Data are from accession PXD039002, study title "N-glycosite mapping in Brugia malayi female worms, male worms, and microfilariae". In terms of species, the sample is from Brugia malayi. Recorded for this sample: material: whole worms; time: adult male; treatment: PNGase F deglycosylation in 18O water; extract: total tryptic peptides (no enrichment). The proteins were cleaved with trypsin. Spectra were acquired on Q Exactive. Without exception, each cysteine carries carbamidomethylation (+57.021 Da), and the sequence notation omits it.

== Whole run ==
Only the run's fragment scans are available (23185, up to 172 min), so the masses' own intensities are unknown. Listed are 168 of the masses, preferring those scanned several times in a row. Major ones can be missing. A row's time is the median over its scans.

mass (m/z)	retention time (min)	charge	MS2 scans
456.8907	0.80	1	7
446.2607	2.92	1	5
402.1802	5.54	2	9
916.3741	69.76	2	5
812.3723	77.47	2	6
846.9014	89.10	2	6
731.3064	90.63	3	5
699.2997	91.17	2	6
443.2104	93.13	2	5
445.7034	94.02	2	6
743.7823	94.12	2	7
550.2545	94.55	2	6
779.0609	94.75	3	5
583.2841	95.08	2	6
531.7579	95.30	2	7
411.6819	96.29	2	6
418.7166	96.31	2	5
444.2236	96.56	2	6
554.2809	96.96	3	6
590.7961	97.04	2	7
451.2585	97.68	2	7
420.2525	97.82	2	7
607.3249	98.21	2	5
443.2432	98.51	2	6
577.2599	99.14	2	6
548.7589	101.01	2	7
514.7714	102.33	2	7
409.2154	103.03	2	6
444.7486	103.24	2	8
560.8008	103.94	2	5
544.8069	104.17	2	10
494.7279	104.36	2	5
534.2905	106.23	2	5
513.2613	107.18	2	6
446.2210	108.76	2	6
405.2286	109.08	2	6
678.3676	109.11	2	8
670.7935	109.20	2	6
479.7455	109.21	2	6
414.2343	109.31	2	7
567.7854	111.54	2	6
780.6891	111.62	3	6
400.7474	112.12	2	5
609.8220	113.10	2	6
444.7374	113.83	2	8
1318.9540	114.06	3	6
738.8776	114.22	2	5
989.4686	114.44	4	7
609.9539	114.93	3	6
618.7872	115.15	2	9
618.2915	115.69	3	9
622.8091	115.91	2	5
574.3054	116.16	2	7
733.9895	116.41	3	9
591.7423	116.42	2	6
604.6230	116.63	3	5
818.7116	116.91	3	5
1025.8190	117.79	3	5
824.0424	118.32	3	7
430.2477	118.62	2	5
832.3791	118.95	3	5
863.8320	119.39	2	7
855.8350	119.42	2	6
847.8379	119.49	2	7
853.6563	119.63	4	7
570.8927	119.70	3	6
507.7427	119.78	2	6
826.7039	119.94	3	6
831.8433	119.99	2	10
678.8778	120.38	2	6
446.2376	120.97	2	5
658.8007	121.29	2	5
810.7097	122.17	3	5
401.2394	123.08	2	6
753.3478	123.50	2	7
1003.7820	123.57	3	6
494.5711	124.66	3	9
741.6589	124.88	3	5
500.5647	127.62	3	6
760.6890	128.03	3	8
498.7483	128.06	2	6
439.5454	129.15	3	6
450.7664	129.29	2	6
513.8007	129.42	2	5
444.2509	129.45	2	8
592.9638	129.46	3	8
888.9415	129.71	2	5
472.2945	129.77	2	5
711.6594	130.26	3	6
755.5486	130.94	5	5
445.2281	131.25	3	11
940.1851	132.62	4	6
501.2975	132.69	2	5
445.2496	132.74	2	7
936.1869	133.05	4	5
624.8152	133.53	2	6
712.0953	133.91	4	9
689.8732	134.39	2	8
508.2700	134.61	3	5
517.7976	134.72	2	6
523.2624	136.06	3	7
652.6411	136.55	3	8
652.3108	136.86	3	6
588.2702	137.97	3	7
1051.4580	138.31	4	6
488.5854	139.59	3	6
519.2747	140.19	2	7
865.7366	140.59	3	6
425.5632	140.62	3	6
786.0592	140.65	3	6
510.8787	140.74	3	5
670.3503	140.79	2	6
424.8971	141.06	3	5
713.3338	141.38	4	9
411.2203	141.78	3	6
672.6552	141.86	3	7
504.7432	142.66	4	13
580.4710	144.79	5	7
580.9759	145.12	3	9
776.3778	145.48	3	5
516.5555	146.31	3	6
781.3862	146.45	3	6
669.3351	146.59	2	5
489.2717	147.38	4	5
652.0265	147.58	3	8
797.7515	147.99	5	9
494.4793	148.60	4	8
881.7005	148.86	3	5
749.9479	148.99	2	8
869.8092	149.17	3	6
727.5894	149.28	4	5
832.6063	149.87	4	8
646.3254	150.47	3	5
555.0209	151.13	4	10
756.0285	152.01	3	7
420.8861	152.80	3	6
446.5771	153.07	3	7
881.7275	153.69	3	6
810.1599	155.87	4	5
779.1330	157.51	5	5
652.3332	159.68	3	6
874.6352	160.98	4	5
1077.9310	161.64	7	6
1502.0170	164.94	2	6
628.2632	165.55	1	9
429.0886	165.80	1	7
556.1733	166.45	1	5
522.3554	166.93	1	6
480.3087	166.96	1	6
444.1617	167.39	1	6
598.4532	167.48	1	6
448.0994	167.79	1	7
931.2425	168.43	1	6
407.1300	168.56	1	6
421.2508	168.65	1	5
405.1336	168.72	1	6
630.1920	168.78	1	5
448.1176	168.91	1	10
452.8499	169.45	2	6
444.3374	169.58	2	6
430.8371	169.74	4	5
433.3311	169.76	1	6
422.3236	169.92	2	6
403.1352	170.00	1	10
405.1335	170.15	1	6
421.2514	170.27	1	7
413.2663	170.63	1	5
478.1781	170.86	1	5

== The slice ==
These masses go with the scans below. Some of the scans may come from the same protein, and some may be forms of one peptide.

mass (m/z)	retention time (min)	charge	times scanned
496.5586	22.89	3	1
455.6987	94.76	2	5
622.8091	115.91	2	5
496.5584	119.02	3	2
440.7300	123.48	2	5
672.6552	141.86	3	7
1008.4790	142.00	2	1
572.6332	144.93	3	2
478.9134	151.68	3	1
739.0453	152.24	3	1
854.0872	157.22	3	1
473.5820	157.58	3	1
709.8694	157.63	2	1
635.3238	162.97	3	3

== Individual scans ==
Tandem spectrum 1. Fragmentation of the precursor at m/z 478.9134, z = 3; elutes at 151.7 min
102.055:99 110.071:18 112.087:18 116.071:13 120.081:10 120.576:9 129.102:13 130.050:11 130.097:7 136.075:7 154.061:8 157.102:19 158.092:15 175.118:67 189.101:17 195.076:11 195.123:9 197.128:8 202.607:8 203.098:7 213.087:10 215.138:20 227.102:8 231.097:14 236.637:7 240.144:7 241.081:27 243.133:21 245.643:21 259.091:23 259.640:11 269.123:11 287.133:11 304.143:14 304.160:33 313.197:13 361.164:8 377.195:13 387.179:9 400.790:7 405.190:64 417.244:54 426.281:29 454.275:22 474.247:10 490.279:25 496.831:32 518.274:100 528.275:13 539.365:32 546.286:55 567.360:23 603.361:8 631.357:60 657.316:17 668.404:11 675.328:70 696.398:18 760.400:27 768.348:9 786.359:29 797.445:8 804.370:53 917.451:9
Peak assignments: y1+ = 175.118; y2+ = 304.160; y3+ = 417.244; y4+ = 546.286; y5+ = 675.328; y6+ = 804.370; y7+ = 917.451; b2+ = 304.143; b3+ = 405.190; b3++ = 203.098; b4+ = 518.274; b4++ = 259.640; b5+ = 631.357; b6+ = 760.400; y1-NH3+ = 158.092; y2-NH3+ = 287.133; y4-H2O+ = 528.275; y5-H2O+ = 657.316; y6-H2O+ = 786.359; b2-CH4SO+ = 240.144; b3-H2O+ = 387.179; b4-CH4SO+ = 454.275; b5-CH4SO+ = 567.360; b6-CH4SO+ = 696.398; a3+ = 377.195; a4+ = 490.279; a5+ = 603.361; int(TL-H2O) = 197.128; int(TL) = 215.138; int(EE-CO) = 231.097; int(EE-H2O) = 241.081; int(LE) = 243.133; int(EE) = 259.091; immonium E = 102.055; immonium R-NH3 = 112.087
Possible sequences:
1) RM[Oxidation]TLLEEELER (very high, 99%)
Source protein: BMA-LEV-11, isoform e (Bma-lev-11, A0A0J9YBS9)

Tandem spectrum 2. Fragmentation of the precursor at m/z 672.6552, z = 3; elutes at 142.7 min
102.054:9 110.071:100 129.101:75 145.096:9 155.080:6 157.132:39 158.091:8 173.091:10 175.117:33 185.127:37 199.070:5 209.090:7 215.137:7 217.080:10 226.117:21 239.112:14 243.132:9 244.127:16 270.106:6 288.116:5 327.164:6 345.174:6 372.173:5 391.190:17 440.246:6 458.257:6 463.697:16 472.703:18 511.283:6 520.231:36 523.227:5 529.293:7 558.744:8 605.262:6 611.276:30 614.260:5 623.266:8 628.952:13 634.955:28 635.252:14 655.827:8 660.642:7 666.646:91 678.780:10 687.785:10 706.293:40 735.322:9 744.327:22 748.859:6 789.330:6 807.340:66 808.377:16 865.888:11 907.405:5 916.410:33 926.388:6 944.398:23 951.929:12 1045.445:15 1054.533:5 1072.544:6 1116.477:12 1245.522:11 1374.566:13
Peak assignments: y1+ = 175.117; y3+ = 391.190; y4+ = 520.231; y5+ = 635.252; y6+ = 706.293; y7+ = 807.340; y8+ = 944.398; y8++ = 472.703; y9+ = 1045.445; y9++ = 523.227; y10+ = 1116.477; y10++ = 558.744; y11+ = 1245.522; y11++ = 623.266; y12+ = 1374.566; y12++ = 687.785; y13++ = 744.327; y14++ = 808.377; y15++ = 865.888; y16++ = 916.410; y16+++ = 611.276; y17++ = 951.929; y17+++ = 634.955; b2+ = 185.127; b5+ = 529.293; b10+ = 1072.544; b12++ = 655.827; b14++ = 748.859; y1-NH3+ = 158.091; y7-H2O+ = 789.330; y8-H2O+ = 926.388; y8-H2O++ = 463.697; y11-H2O++ = 614.260; y12-H2O++ = 678.780; y13-H2O++ = 735.322; y16-H2O++ = 907.405; b5-H2O+ = 511.283; b10-H2O+ = 1054.533; a2+ = 157.132; precursor-H2O+++ = 666.646; int(AT-CO) = 145.096; int(AT-H2O) = 155.080; int(AT) = 173.091; int(TD-H2O) = 199.070; int(LE-CO) = 215.137; int(TD) = 217.080; int(TH) = 239.112; int(LE) = 243.132; int(DK) = 244.127; int(ATD-H2O) = 270.106; int(ATD) = 288.116; int(TDK-H2O) = 327.164; int(TDK) = 345.174; int(LEE) = 372.173; int(TDKL) = 458.257; immonium E = 102.054; immonium H = 110.071
Possible sequences:
1) IATDKLEEATHTADESER (very high, 99%)
Source protein: BMA-LEV-11, isoform e (Bma-lev-11, A0A0J9YBS9)

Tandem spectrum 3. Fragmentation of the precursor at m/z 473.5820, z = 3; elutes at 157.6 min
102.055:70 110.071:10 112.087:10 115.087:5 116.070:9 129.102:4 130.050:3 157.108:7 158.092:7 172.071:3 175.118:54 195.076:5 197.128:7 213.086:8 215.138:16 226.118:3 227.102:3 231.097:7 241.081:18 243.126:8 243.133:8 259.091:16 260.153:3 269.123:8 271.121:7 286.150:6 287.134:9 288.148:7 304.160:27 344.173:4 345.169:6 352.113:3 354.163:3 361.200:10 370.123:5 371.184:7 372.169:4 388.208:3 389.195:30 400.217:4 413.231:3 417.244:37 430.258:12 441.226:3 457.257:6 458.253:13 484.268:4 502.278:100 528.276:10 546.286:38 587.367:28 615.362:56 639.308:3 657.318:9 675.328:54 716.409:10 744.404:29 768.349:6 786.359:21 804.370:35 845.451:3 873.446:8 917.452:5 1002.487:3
Compared with scan 1, this peptide measures about 15.99 Da lighter. Shared peaks include scan 1's y1+, y2+, y3+, y4+, y5+, y6+ and y7+. Moved by the same mass: that scan's b2+ to 288.148, b3+ to 389.195, b4+ to 502.278, b5+ to 615.362, b6+ to 744.404.
Peak assignments: y1+ = 175.118; y2+ = 304.160; y3+ = 417.244; y4+ = 546.286; y5+ = 675.328; y6+ = 804.370; y7+ = 917.452; b2+ = 288.148; b3+ = 389.195; b4+ = 502.278; b5+ = 615.362; b6+ = 744.404; b7+ = 873.446; b8+ = 1002.487; y1-H2O+ = 157.108; y1-NH3+ = 158.092; y2-H2O+ = 286.150; y2-NH3+ = 287.134; y3-NH3+ = 400.217; y4-H2O+ = 528.276; y5-H2O+ = 657.318; y6-H2O+ = 786.359; b2-NH3+ = 271.121; b3-H2O+ = 371.184; b3-NH3+ = 372.169; b4-H2O+ = 484.268; a2+ = 260.153; a3+ = 361.200; a5+ = 587.367; a6+ = 716.409; a7+ = 845.451; int(TL-H2O) = 197.128; int(TL) = 215.138; int(EE-CO) = 231.097; int(EE-H2O) = 241.081; int(LE) = 243.133; int(EE) = 259.091; immonium E = 102.055; immonium R-NH3 = 112.087
Possible sequences:
1) RMTLLEEELER (very high, 99%)
Source protein: BMA-LEV-11, isoform e (Bma-lev-11, A0A0J9YBS9)

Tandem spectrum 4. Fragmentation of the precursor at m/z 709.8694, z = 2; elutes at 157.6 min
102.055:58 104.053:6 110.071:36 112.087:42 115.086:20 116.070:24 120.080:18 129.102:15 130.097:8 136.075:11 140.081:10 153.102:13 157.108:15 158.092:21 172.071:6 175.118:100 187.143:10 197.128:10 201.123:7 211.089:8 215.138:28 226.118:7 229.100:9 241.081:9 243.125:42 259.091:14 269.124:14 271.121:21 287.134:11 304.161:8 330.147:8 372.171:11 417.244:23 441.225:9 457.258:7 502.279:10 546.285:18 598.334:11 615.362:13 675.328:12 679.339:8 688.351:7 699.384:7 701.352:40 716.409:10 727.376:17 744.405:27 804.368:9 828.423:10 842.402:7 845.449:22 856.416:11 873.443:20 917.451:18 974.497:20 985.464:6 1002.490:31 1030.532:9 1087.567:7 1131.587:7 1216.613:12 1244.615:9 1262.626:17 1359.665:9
Same neutral mass as scan 3, in a different charge state and at about the same time. Shared peaks include that scan's b8+, y1+, y2+, y3+, y4+, y5+, y6+ and y7+.
Peak assignments: y1+ = 175.118; y2+ = 304.161; y3+ = 417.244; y4+ = 546.285; y5+ = 675.328; y6+ = 804.368; y7+ = 917.451; y8+ = 1030.532; y9+ = 1131.587; y10+ = 1262.626; b4+ = 502.279; b5+ = 615.362; b6+ = 744.405; b7+ = 873.443; b8+ = 1002.490; b10+ = 1244.615; y1-H2O+ = 157.108; y1-NH3+ = 158.092; y2-NH3+ = 287.134; b2-NH3+ = 271.121; b3-NH3+ = 372.171; b5-NH3+ = 598.334; b6-NH3+ = 727.376; b7-NH3+ = 856.416; b8-NH3+ = 985.464; a6+ = 716.409; a7+ = 845.449; a8+ = 974.497; a10+ = 1216.613; precursor-NH3++ = 701.352; int(TL-CO) = 187.143; int(TL-H2O) = 197.128; int(TL) = 215.138; int(EE-H2O) = 241.081; int(EE) = 259.091; immonium E = 102.055; immonium M = 104.053; immonium R-NH3 = 112.087
Possible sequences:
1) RMTLLEEELER (very high, 99%)
Source protein: BMA-LEV-11, isoform e (Bma-lev-11, A0A0J9YBS9)

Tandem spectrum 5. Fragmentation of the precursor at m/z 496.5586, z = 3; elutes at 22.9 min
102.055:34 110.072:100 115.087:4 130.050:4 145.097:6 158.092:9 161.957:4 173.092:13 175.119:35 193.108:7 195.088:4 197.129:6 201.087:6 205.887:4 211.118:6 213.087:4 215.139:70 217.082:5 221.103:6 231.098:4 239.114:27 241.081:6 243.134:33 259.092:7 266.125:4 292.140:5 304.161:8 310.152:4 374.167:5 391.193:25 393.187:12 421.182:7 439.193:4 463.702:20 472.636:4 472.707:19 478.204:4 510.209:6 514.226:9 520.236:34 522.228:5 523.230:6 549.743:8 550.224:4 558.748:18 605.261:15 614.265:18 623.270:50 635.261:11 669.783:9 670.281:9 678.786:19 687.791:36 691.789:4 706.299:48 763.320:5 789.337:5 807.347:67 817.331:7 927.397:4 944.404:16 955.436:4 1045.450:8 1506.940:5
Relative to scan 2, this peptide measures about 528.29 Da lighter. Recurring here: that scan's y7+, y8+, y8++, y9+, y9++, y10++, y11++ and y12++.
Peak assignments: y1+ = 175.119; y2+ = 304.161; y3+ = 391.193; y4+ = 520.236; y5+ = 635.261; y6+ = 706.299; y7+ = 807.347; y8+ = 944.404; y8++ = 472.707; y9+ = 1045.450; y9++ = 523.230; y10++ = 558.748; y11++ = 623.270; y12++ = 687.791; b2+ = 243.134; y1-NH3+ = 158.092; y3-NH3+ = 374.167; y7-H2O+ = 789.337; y8-H2O++ = 463.702; y9-H2O++ = 514.226; y10-H2O++ = 549.743; y11-H2O++ = 614.265; y12-H2O++ = 678.786; a2+ = 215.139; int(AT-CO) = 145.097; int(AT) = 173.092; int(EA) = 201.087; int(TH-CO) = 211.118; int(ES) = 217.082; int(TH-H2O) = 221.103; int(EE-CO) = 231.098; int(TH) = 239.114; int(EE-H2O) = 241.081; int(EE) = 259.092; int(ATH-H2O) = 292.140; int(ATH) = 310.152; int(EATH) = 439.193; immonium E = 102.055; immonium H = 110.072
Possible sequences:
1) LEEATHTADESER (very high, 99%)
Source protein: BMA-LEV-11, isoform e (Bma-lev-11, A0A0J9YBS9)

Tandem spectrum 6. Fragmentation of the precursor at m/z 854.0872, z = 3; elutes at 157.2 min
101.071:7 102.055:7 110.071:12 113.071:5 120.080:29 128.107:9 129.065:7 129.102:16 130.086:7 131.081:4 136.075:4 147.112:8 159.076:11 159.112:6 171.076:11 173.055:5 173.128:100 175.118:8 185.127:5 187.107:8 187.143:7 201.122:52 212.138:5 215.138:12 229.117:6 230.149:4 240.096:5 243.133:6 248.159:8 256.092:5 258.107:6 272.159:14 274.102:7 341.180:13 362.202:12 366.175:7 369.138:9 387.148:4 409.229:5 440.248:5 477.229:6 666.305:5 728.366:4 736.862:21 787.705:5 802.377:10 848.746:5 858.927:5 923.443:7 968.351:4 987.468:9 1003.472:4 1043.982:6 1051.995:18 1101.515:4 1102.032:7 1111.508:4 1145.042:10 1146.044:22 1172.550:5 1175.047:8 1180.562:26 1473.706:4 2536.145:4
Peak assignments: y1+ = 147.112; y2+ = 248.159; y3+ = 362.202; y4+ = 477.229; y12++ = 736.862; y13++ = 802.377; y14++ = 858.927; y15++ = 923.443; y16++ = 987.468; y17++ = 1051.995; y19++ = 1145.042; y20++ = 1180.562; b2+ = 201.122; b3+ = 272.159; y1-H2O+ = 129.102; y1-NH3+ = 130.086; y2-H2O+ = 230.149; b4-H2O+ = 341.180; b5-H2O+ = 440.248; a2+ = 173.128; int(AS-CO) = 131.081; int(AS) = 159.076; int(SV-CO) = 159.112; int(IA) = 185.127; int(SV) = 187.107; int(EI-CO) = 215.138; int(VE) = 229.117; int(EQ-H2O) = 240.096; int(EI) = 243.133; int(EQ) = 258.107; int(EQE-H2O) = 369.138; int(EQE) = 387.148; immonium Q = 101.071; immonium E = 102.055
Possible sequences:
1) SIASVEQEIMPERELEEIDNTK (very high, 99%)
Source protein: Bm7929 (Bm7929, A0A4E9EUC1)

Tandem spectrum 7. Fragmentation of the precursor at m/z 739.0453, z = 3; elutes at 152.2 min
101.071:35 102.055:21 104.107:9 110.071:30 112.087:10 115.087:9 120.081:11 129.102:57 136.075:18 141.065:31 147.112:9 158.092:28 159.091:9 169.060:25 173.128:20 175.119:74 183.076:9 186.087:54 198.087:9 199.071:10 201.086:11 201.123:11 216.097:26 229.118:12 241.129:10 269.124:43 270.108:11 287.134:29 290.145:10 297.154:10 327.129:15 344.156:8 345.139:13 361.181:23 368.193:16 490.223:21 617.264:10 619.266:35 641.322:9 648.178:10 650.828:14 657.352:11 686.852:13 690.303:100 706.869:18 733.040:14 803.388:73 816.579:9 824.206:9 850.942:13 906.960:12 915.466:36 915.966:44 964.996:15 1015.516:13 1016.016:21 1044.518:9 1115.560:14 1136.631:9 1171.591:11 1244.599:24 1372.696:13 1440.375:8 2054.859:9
Peak assignments: y1+ = 175.119; y2+ = 290.145; y3+ = 361.181; y4+ = 490.223; y5+ = 619.266; y6+ = 690.303; y7+ = 803.388; y9+ = 1044.518; y10+ = 1115.560; y11+ = 1244.599; y12+ = 1372.696; y12++ = 686.852; y15++ = 850.942; y16++ = 915.466; y17++ = 964.996; y18++ = 1015.516; b2+ = 186.087; b3+ = 287.134; b11+ = 1171.591; b13++ = 706.869; y3-NH3+ = 344.156; b2-NH3+ = 169.060; b3-H2O+ = 269.124; b3-NH3+ = 270.108; b4-H2O+ = 368.193; b12-H2O++ = 641.322; a2+ = 158.092; precursor-H2O+++ = 733.040; int(TV-CO) = 173.128; int(EA-H2O) = 183.076; int(NT-H2O) = 198.087; int(EA) = 201.086; int(TV) = 201.123; int(NT) = 216.097; int(VE) = 229.118; int(ESQ-H2O) = 327.129; int(ESQ) = 345.139; immonium Q = 101.071; immonium E = 102.055; immonium R-NH3 = 112.087; y16++ isotope = 915.966; y18++ isotope = 1016.016
Possible sequences:
1) ANTVESQLKEAQLLAEEADR (very high, 99%)
Source protein: a variant or close relative of BMA-LEV-11, isoform e (Bma-lev-11, A0A0J9YBS9)

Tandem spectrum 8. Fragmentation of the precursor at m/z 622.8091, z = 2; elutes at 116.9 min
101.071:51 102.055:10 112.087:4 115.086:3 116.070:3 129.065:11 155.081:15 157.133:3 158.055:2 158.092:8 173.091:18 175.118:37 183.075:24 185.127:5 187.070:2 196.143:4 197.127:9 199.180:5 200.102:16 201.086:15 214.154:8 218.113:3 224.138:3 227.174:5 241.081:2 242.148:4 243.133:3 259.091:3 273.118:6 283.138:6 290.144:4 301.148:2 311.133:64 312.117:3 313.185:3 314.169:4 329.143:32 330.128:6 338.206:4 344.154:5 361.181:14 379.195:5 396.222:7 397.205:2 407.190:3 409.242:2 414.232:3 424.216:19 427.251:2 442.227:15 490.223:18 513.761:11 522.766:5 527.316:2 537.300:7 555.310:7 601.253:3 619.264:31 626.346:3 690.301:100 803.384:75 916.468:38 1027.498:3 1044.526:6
Against scan 7, this peptide measures about 970.51 Da lighter. Shared peaks include that scan's y1+, y2+, y3+, y4+, y5+, y6+, y7+ and y9+. Shifted by that mass: that scan's b11+ to 201.086 (b2+ here).
Peak assignments: y1+ = 175.118; y2+ = 290.144; y3+ = 361.181; y4+ = 490.223; y5+ = 619.264; y6+ = 690.301; y7+ = 803.384; y8+ = 916.468; y9+ = 1044.526; y9++ = 522.766; b2+ = 201.086; b3+ = 329.143; b4+ = 442.227; b5+ = 555.310; b6+ = 626.346; y1-NH3+ = 158.092; y2-NH3+ = 273.118; y3-NH3+ = 344.154; y5-H2O+ = 601.253; y9-NH3+ = 1027.498; y9-H2O++ = 513.761; b2-H2O+ = 183.075; b3-H2O+ = 311.133; b3-NH3+ = 312.117; b4-H2O+ = 424.216; b5-H2O+ = 537.300; a1+ = 102.055; a2+ = 173.091; a3+ = 301.148; a4+ = 414.232; a5+ = 527.316; int(LA-CO) = 157.133; int(LA) = 185.127; int(AD) = 187.070; int(LL-CO) = 199.180; int(AQ) = 200.102; int(QL-CO) = 214.154; int(LL) = 227.174; int(EE-H2O) = 241.081; int(QL) = 242.148; int(EE) = 259.091; int(AQL) = 313.185; int(LAE) = 314.169; int(AEE) = 330.128; int(LLAE) = 427.251; immonium Q = 101.071; immonium R-NH3 = 112.087
Possible sequences:
1) EAQLLAEEADR (very high, 99%)
Source protein: BMA-LEV-11, isoform e (Bma-lev-11, A0A0J9YBS9)

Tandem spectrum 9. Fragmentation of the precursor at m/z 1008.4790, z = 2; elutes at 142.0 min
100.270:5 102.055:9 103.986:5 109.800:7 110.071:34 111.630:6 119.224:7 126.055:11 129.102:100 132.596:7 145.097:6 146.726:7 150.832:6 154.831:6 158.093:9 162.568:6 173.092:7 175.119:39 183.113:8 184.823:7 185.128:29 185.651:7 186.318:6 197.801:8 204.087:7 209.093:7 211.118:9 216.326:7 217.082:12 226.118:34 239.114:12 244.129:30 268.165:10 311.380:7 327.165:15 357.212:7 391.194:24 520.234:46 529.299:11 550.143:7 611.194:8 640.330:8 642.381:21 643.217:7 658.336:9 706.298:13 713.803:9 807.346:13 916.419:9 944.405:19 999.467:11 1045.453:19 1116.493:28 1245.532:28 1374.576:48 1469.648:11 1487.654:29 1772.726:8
The same neutral mass as scan 2, at another charge. The peaks in common include that scan's y6+, y7+, y8+, y9+, y10+, y11+, y12+ and y16++.
Peak assignments: y1+ = 175.119; y3+ = 391.194; y4+ = 520.234; y6+ = 706.298; y7+ = 807.346; y8+ = 944.405; y9+ = 1045.453; y10+ = 1116.493; y11+ = 1245.532; y12+ = 1374.576; y13+ = 1487.654; y16++ = 916.419; b2+ = 185.128; b5+ = 529.299; b6+ = 642.381; y1-NH3+ = 158.093; y13-H2O+ = 1469.648; b3-H2O+ = 268.165; precursor-H2O++ = 999.467; int(AT-CO) = 145.097; int(AT) = 173.092; int(TH-CO) = 211.118; int(TD) = 217.082; int(TH) = 239.114; int(DK) = 244.129; int(DKL) = 357.212; immonium E = 102.055; immonium H = 110.071
Possible sequences:
1) IATDKLEEATHTADESER (very high, 99%)
Source protein: BMA-LEV-11, isoform e (Bma-lev-11, A0A0J9YBS9)

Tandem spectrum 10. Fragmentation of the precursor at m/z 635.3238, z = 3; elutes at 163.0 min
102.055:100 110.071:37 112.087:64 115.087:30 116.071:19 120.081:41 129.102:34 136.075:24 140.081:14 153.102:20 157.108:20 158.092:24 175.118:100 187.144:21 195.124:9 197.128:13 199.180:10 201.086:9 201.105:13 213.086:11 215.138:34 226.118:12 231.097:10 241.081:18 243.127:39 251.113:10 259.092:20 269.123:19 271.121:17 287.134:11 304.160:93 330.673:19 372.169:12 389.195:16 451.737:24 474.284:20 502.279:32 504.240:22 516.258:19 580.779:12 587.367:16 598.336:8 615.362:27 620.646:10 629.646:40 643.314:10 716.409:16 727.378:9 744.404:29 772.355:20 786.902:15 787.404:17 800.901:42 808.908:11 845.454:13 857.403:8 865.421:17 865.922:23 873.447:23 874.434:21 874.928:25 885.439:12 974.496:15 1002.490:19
Compared with scan 4, this peptide measures about 485.23 Da heavier. Shared peaks include that scan's b4+, b5+, b6+, b7+, b8+, y1+ and y2+.
Peak assignments: y1+ = 175.118; y2+ = 304.160; y4+ = 504.240; y5++ = 330.673; y7++ = 451.737; y8++ = 516.258; y9++ = 580.779; y13++ = 808.908; y14++ = 874.434; b3+ = 389.195; b4+ = 502.279; b5+ = 615.362; b6+ = 744.404; b7+ = 873.447; b8+ = 1002.490; b13++ = 800.901; b14++ = 865.421; y1-H2O+ = 157.108; y1-NH3+ = 158.092; y2-NH3+ = 287.134; y5-NH3+ = 643.314; y6-NH3+ = 772.355; y7-NH3+ = 885.439; y14-NH3++ = 865.922; b2-NH3+ = 271.121; b3-NH3+ = 372.169; b4-NH3++ = 243.127; b5-NH3+ = 598.336; b6-NH3+ = 727.378; a4+ = 474.284; a5+ = 587.367; a6+ = 716.409; a7+ = 845.454; a8+ = 974.496; precursor-NH3+++ = 629.646; int(TL-CO) = 187.144; int(TL-H2O) = 197.128; int(AE) = 201.086; int(TL) = 215.138; int(EE-CO) = 231.097; int(EE-H2O) = 241.081; int(EE) = 259.092; immonium E = 102.055; immonium R-NH3 = 112.087; y14++ isotope = 874.928
Possible sequences:
1) RMTLLEEELERAEER (very high, 99%)
Source protein: BMA-LEV-11, isoform e (Bma-lev-11, A0A0J9YBS9)

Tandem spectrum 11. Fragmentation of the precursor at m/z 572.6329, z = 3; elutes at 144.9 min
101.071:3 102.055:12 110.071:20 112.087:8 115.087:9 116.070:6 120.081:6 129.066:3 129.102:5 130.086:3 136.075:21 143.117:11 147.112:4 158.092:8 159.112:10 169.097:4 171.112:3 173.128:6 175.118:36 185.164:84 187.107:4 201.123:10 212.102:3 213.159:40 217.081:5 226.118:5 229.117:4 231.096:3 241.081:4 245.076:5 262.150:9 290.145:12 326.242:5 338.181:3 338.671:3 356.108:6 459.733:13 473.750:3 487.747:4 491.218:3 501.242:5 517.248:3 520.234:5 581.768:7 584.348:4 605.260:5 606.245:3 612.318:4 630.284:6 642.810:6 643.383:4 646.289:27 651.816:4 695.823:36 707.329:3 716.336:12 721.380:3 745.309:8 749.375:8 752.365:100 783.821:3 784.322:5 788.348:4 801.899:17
Peak assignments: y1+ = 175.118; y2+ = 290.145; y4+ = 520.234; y5++ = 338.671; y7++ = 459.733; y8++ = 517.248; y9++ = 581.768; y10++ = 646.289; y11++ = 695.823; y12++ = 752.365; y13++ = 801.899; b2+ = 213.159; b3+ = 326.242; y1-NH3+ = 158.092; y6-NH3+ = 788.348; a2+ = 185.164; int(VE-CO) = 201.123; int(ED-CO) = 217.081; int(VE) = 229.117; int(TE) = 231.096; int(ED) = 245.076; immonium E = 102.055; immonium R-NH3 = 112.087
Possible sequences:
1) IVLVEEDLERTEDR (very high, 99%)
Source protein: BMA-LEV-11, isoform e (Bma-lev-11, A0A0J9YBS9)

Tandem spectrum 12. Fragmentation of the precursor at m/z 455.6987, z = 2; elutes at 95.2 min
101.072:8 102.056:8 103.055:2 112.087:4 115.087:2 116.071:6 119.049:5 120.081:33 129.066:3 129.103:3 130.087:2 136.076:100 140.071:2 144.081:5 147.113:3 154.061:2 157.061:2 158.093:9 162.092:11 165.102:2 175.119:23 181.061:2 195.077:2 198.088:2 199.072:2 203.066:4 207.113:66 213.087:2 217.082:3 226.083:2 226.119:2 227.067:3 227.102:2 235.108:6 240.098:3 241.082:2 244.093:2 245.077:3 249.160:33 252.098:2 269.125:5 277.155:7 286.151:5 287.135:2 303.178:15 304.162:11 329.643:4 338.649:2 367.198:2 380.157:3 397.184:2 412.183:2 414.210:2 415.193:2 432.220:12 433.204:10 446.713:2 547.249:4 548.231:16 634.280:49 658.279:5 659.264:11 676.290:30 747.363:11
Peak assignments: y1+ = 175.119; y2+ = 304.162; y3+ = 433.204; y4+ = 548.231; y5+ = 676.290; y5++ = 338.649; y6++ = 412.183; b2+ = 235.108; y1-NH3+ = 158.093; y2-H2O+ = 286.151; y2-NH3+ = 287.135; y3-H2O+ = 415.193; y5-H2O+ = 658.279; y5-NH3+ = 659.264; y5-H2O++ = 329.643; a2+ = 207.113; int(DE-CO) = 217.082; int(DE-H2O) = 227.067; int(QD) = 244.093; int(DE) = 245.077; immonium Q = 101.072; immonium E = 102.056; immonium R-NH3 = 112.087; immonium F = 120.081
Possible sequences:
1) SFQDEER (very high, 99%)
Source protein: a variant or close relative of BMA-LEV-11, isoform e (Bma-lev-11, A0A0J9YBS9)
Likely co-fragmented peptide: YLSDEQR, charge 2, m/z 455.72; its peaks: b2+ = 277.155; y2+ = 303.178; y3+ = 432.220; y4+ = 547.249; y5+ = 634.280; y6+ = 747.363

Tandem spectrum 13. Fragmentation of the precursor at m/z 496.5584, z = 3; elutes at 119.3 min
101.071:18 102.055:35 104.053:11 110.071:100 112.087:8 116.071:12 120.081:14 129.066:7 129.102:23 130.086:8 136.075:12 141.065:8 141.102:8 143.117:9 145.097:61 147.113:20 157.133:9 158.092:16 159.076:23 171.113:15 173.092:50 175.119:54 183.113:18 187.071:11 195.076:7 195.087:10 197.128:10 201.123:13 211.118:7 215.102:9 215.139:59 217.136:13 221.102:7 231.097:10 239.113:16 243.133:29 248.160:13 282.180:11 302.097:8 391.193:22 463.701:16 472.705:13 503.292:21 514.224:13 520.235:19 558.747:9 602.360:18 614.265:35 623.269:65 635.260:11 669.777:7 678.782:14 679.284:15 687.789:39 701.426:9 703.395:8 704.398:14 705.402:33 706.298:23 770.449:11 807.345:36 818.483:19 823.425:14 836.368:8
Same precursor as scan 5, but 96 min later. The peaks in common include scan 5's y4+, y5+, y6+, y7+, y8++, y10++, y11++ and y12++.
Peak assignments: y1+ = 175.119; y3+ = 391.193; y4+ = 520.235; y5+ = 635.260; y6+ = 706.298; y7+ = 807.345; y8++ = 472.705; y10++ = 558.747; y11++ = 623.269; y12++ = 687.789; b2+ = 243.133; y1-NH3+ = 158.092; y8-H2O++ = 463.701; y9-H2O++ = 514.224; y11-H2O++ = 614.265; y12-H2O++ = 678.782; a2+ = 215.139; int(AT-CO) = 145.097; int(AD-CO) = 159.076; int(AT) = 173.092; int(AD) = 187.071; int(TH-CO) = 211.118; int(TH-H2O) = 221.102; int(TH) = 239.113; immonium E = 102.055; immonium H = 110.071; immonium R-NH3 = 112.087; y12-H2O++ isotope = 679.284
Possible sequences:
1) LEEATHTADESER (very high, 99%)
Source protein: BMA-LEV-11, isoform e (Bma-lev-11, A0A0J9YBS9)

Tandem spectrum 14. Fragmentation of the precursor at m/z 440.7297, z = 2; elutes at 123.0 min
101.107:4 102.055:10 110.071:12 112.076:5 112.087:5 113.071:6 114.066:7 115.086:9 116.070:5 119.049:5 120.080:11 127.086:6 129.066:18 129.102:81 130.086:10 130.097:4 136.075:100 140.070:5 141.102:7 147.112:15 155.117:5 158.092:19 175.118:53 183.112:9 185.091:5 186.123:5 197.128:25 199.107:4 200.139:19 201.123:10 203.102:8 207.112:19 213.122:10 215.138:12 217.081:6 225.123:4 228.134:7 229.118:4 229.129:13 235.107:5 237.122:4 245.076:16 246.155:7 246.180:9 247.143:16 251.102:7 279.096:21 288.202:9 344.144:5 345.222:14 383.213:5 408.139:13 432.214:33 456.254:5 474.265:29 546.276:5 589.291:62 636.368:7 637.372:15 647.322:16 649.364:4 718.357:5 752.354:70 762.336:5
Peak assignments: y1+ = 175.118; y2+ = 246.155; y3+ = 345.222; y4+ = 474.265; y5+ = 589.291; y6+ = 752.354; y1-NH3+ = 158.092; y2-NH3+ = 229.129; y4-H2O+ = 456.254; a1+ = 101.107; precursor-NH3++ = 432.214; int(EV-CO) = 201.123; int(DE-CO) = 217.081; int(EV) = 229.118; int(DE) = 245.076; int(YD-CO) = 251.102; int(YD) = 279.096; int(DEV) = 344.144; int(YDE) = 408.139; immonium E = 102.055; immonium R-NH3 = 112.087; immonium Y = 136.075
Possible sequences:
1) KYDEVAR (very high, 99%)
Source protein: BMA-LEV-11, isoform e (Bma-lev-11, A0A0J9YBS9)

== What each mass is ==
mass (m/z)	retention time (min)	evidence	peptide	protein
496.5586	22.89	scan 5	LEEATHTADESER	Bma-lev-11
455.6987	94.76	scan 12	SFQDEER	a variant or close relative of Bma-lev-11
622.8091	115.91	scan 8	EAQLLAEEADR	Bma-lev-11
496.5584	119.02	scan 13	LEEATHTADESER	Bma-lev-11
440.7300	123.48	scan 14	KYDEVAR	Bma-lev-11
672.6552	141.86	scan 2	IATDKLEEATHTADESER	Bma-lev-11
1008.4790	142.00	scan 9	IATDKLEEATHTADESER	Bma-lev-11
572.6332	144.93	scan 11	IVLVEEDLERTEDR	Bma-lev-11
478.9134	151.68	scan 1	RM[Oxidation]TLLEEELER	Bma-lev-11
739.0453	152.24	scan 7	ANTVESQLKEAQLLAEEADR	a variant or close relative of Bma-lev-11
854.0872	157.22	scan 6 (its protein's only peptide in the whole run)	SIASVEQEIMPERELEEIDNTK	Bm7929 (A0A4E9EUC1) (rests on one peptide)
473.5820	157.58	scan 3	RMTLLEEELER	Bma-lev-11
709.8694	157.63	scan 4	RMTLLEEELER	Bma-lev-11
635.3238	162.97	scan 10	RMTLLEEELERAEER	Bma-lev-11

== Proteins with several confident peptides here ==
- Scans 1, 2, 3, 4, 5, 7, 8, 9, 10, 11, 12, 13 and 14: 9 peptides of BMA-LEV-11, isoform e (Bma-lev-11, A0A0J9YBS9) or of its close relatives.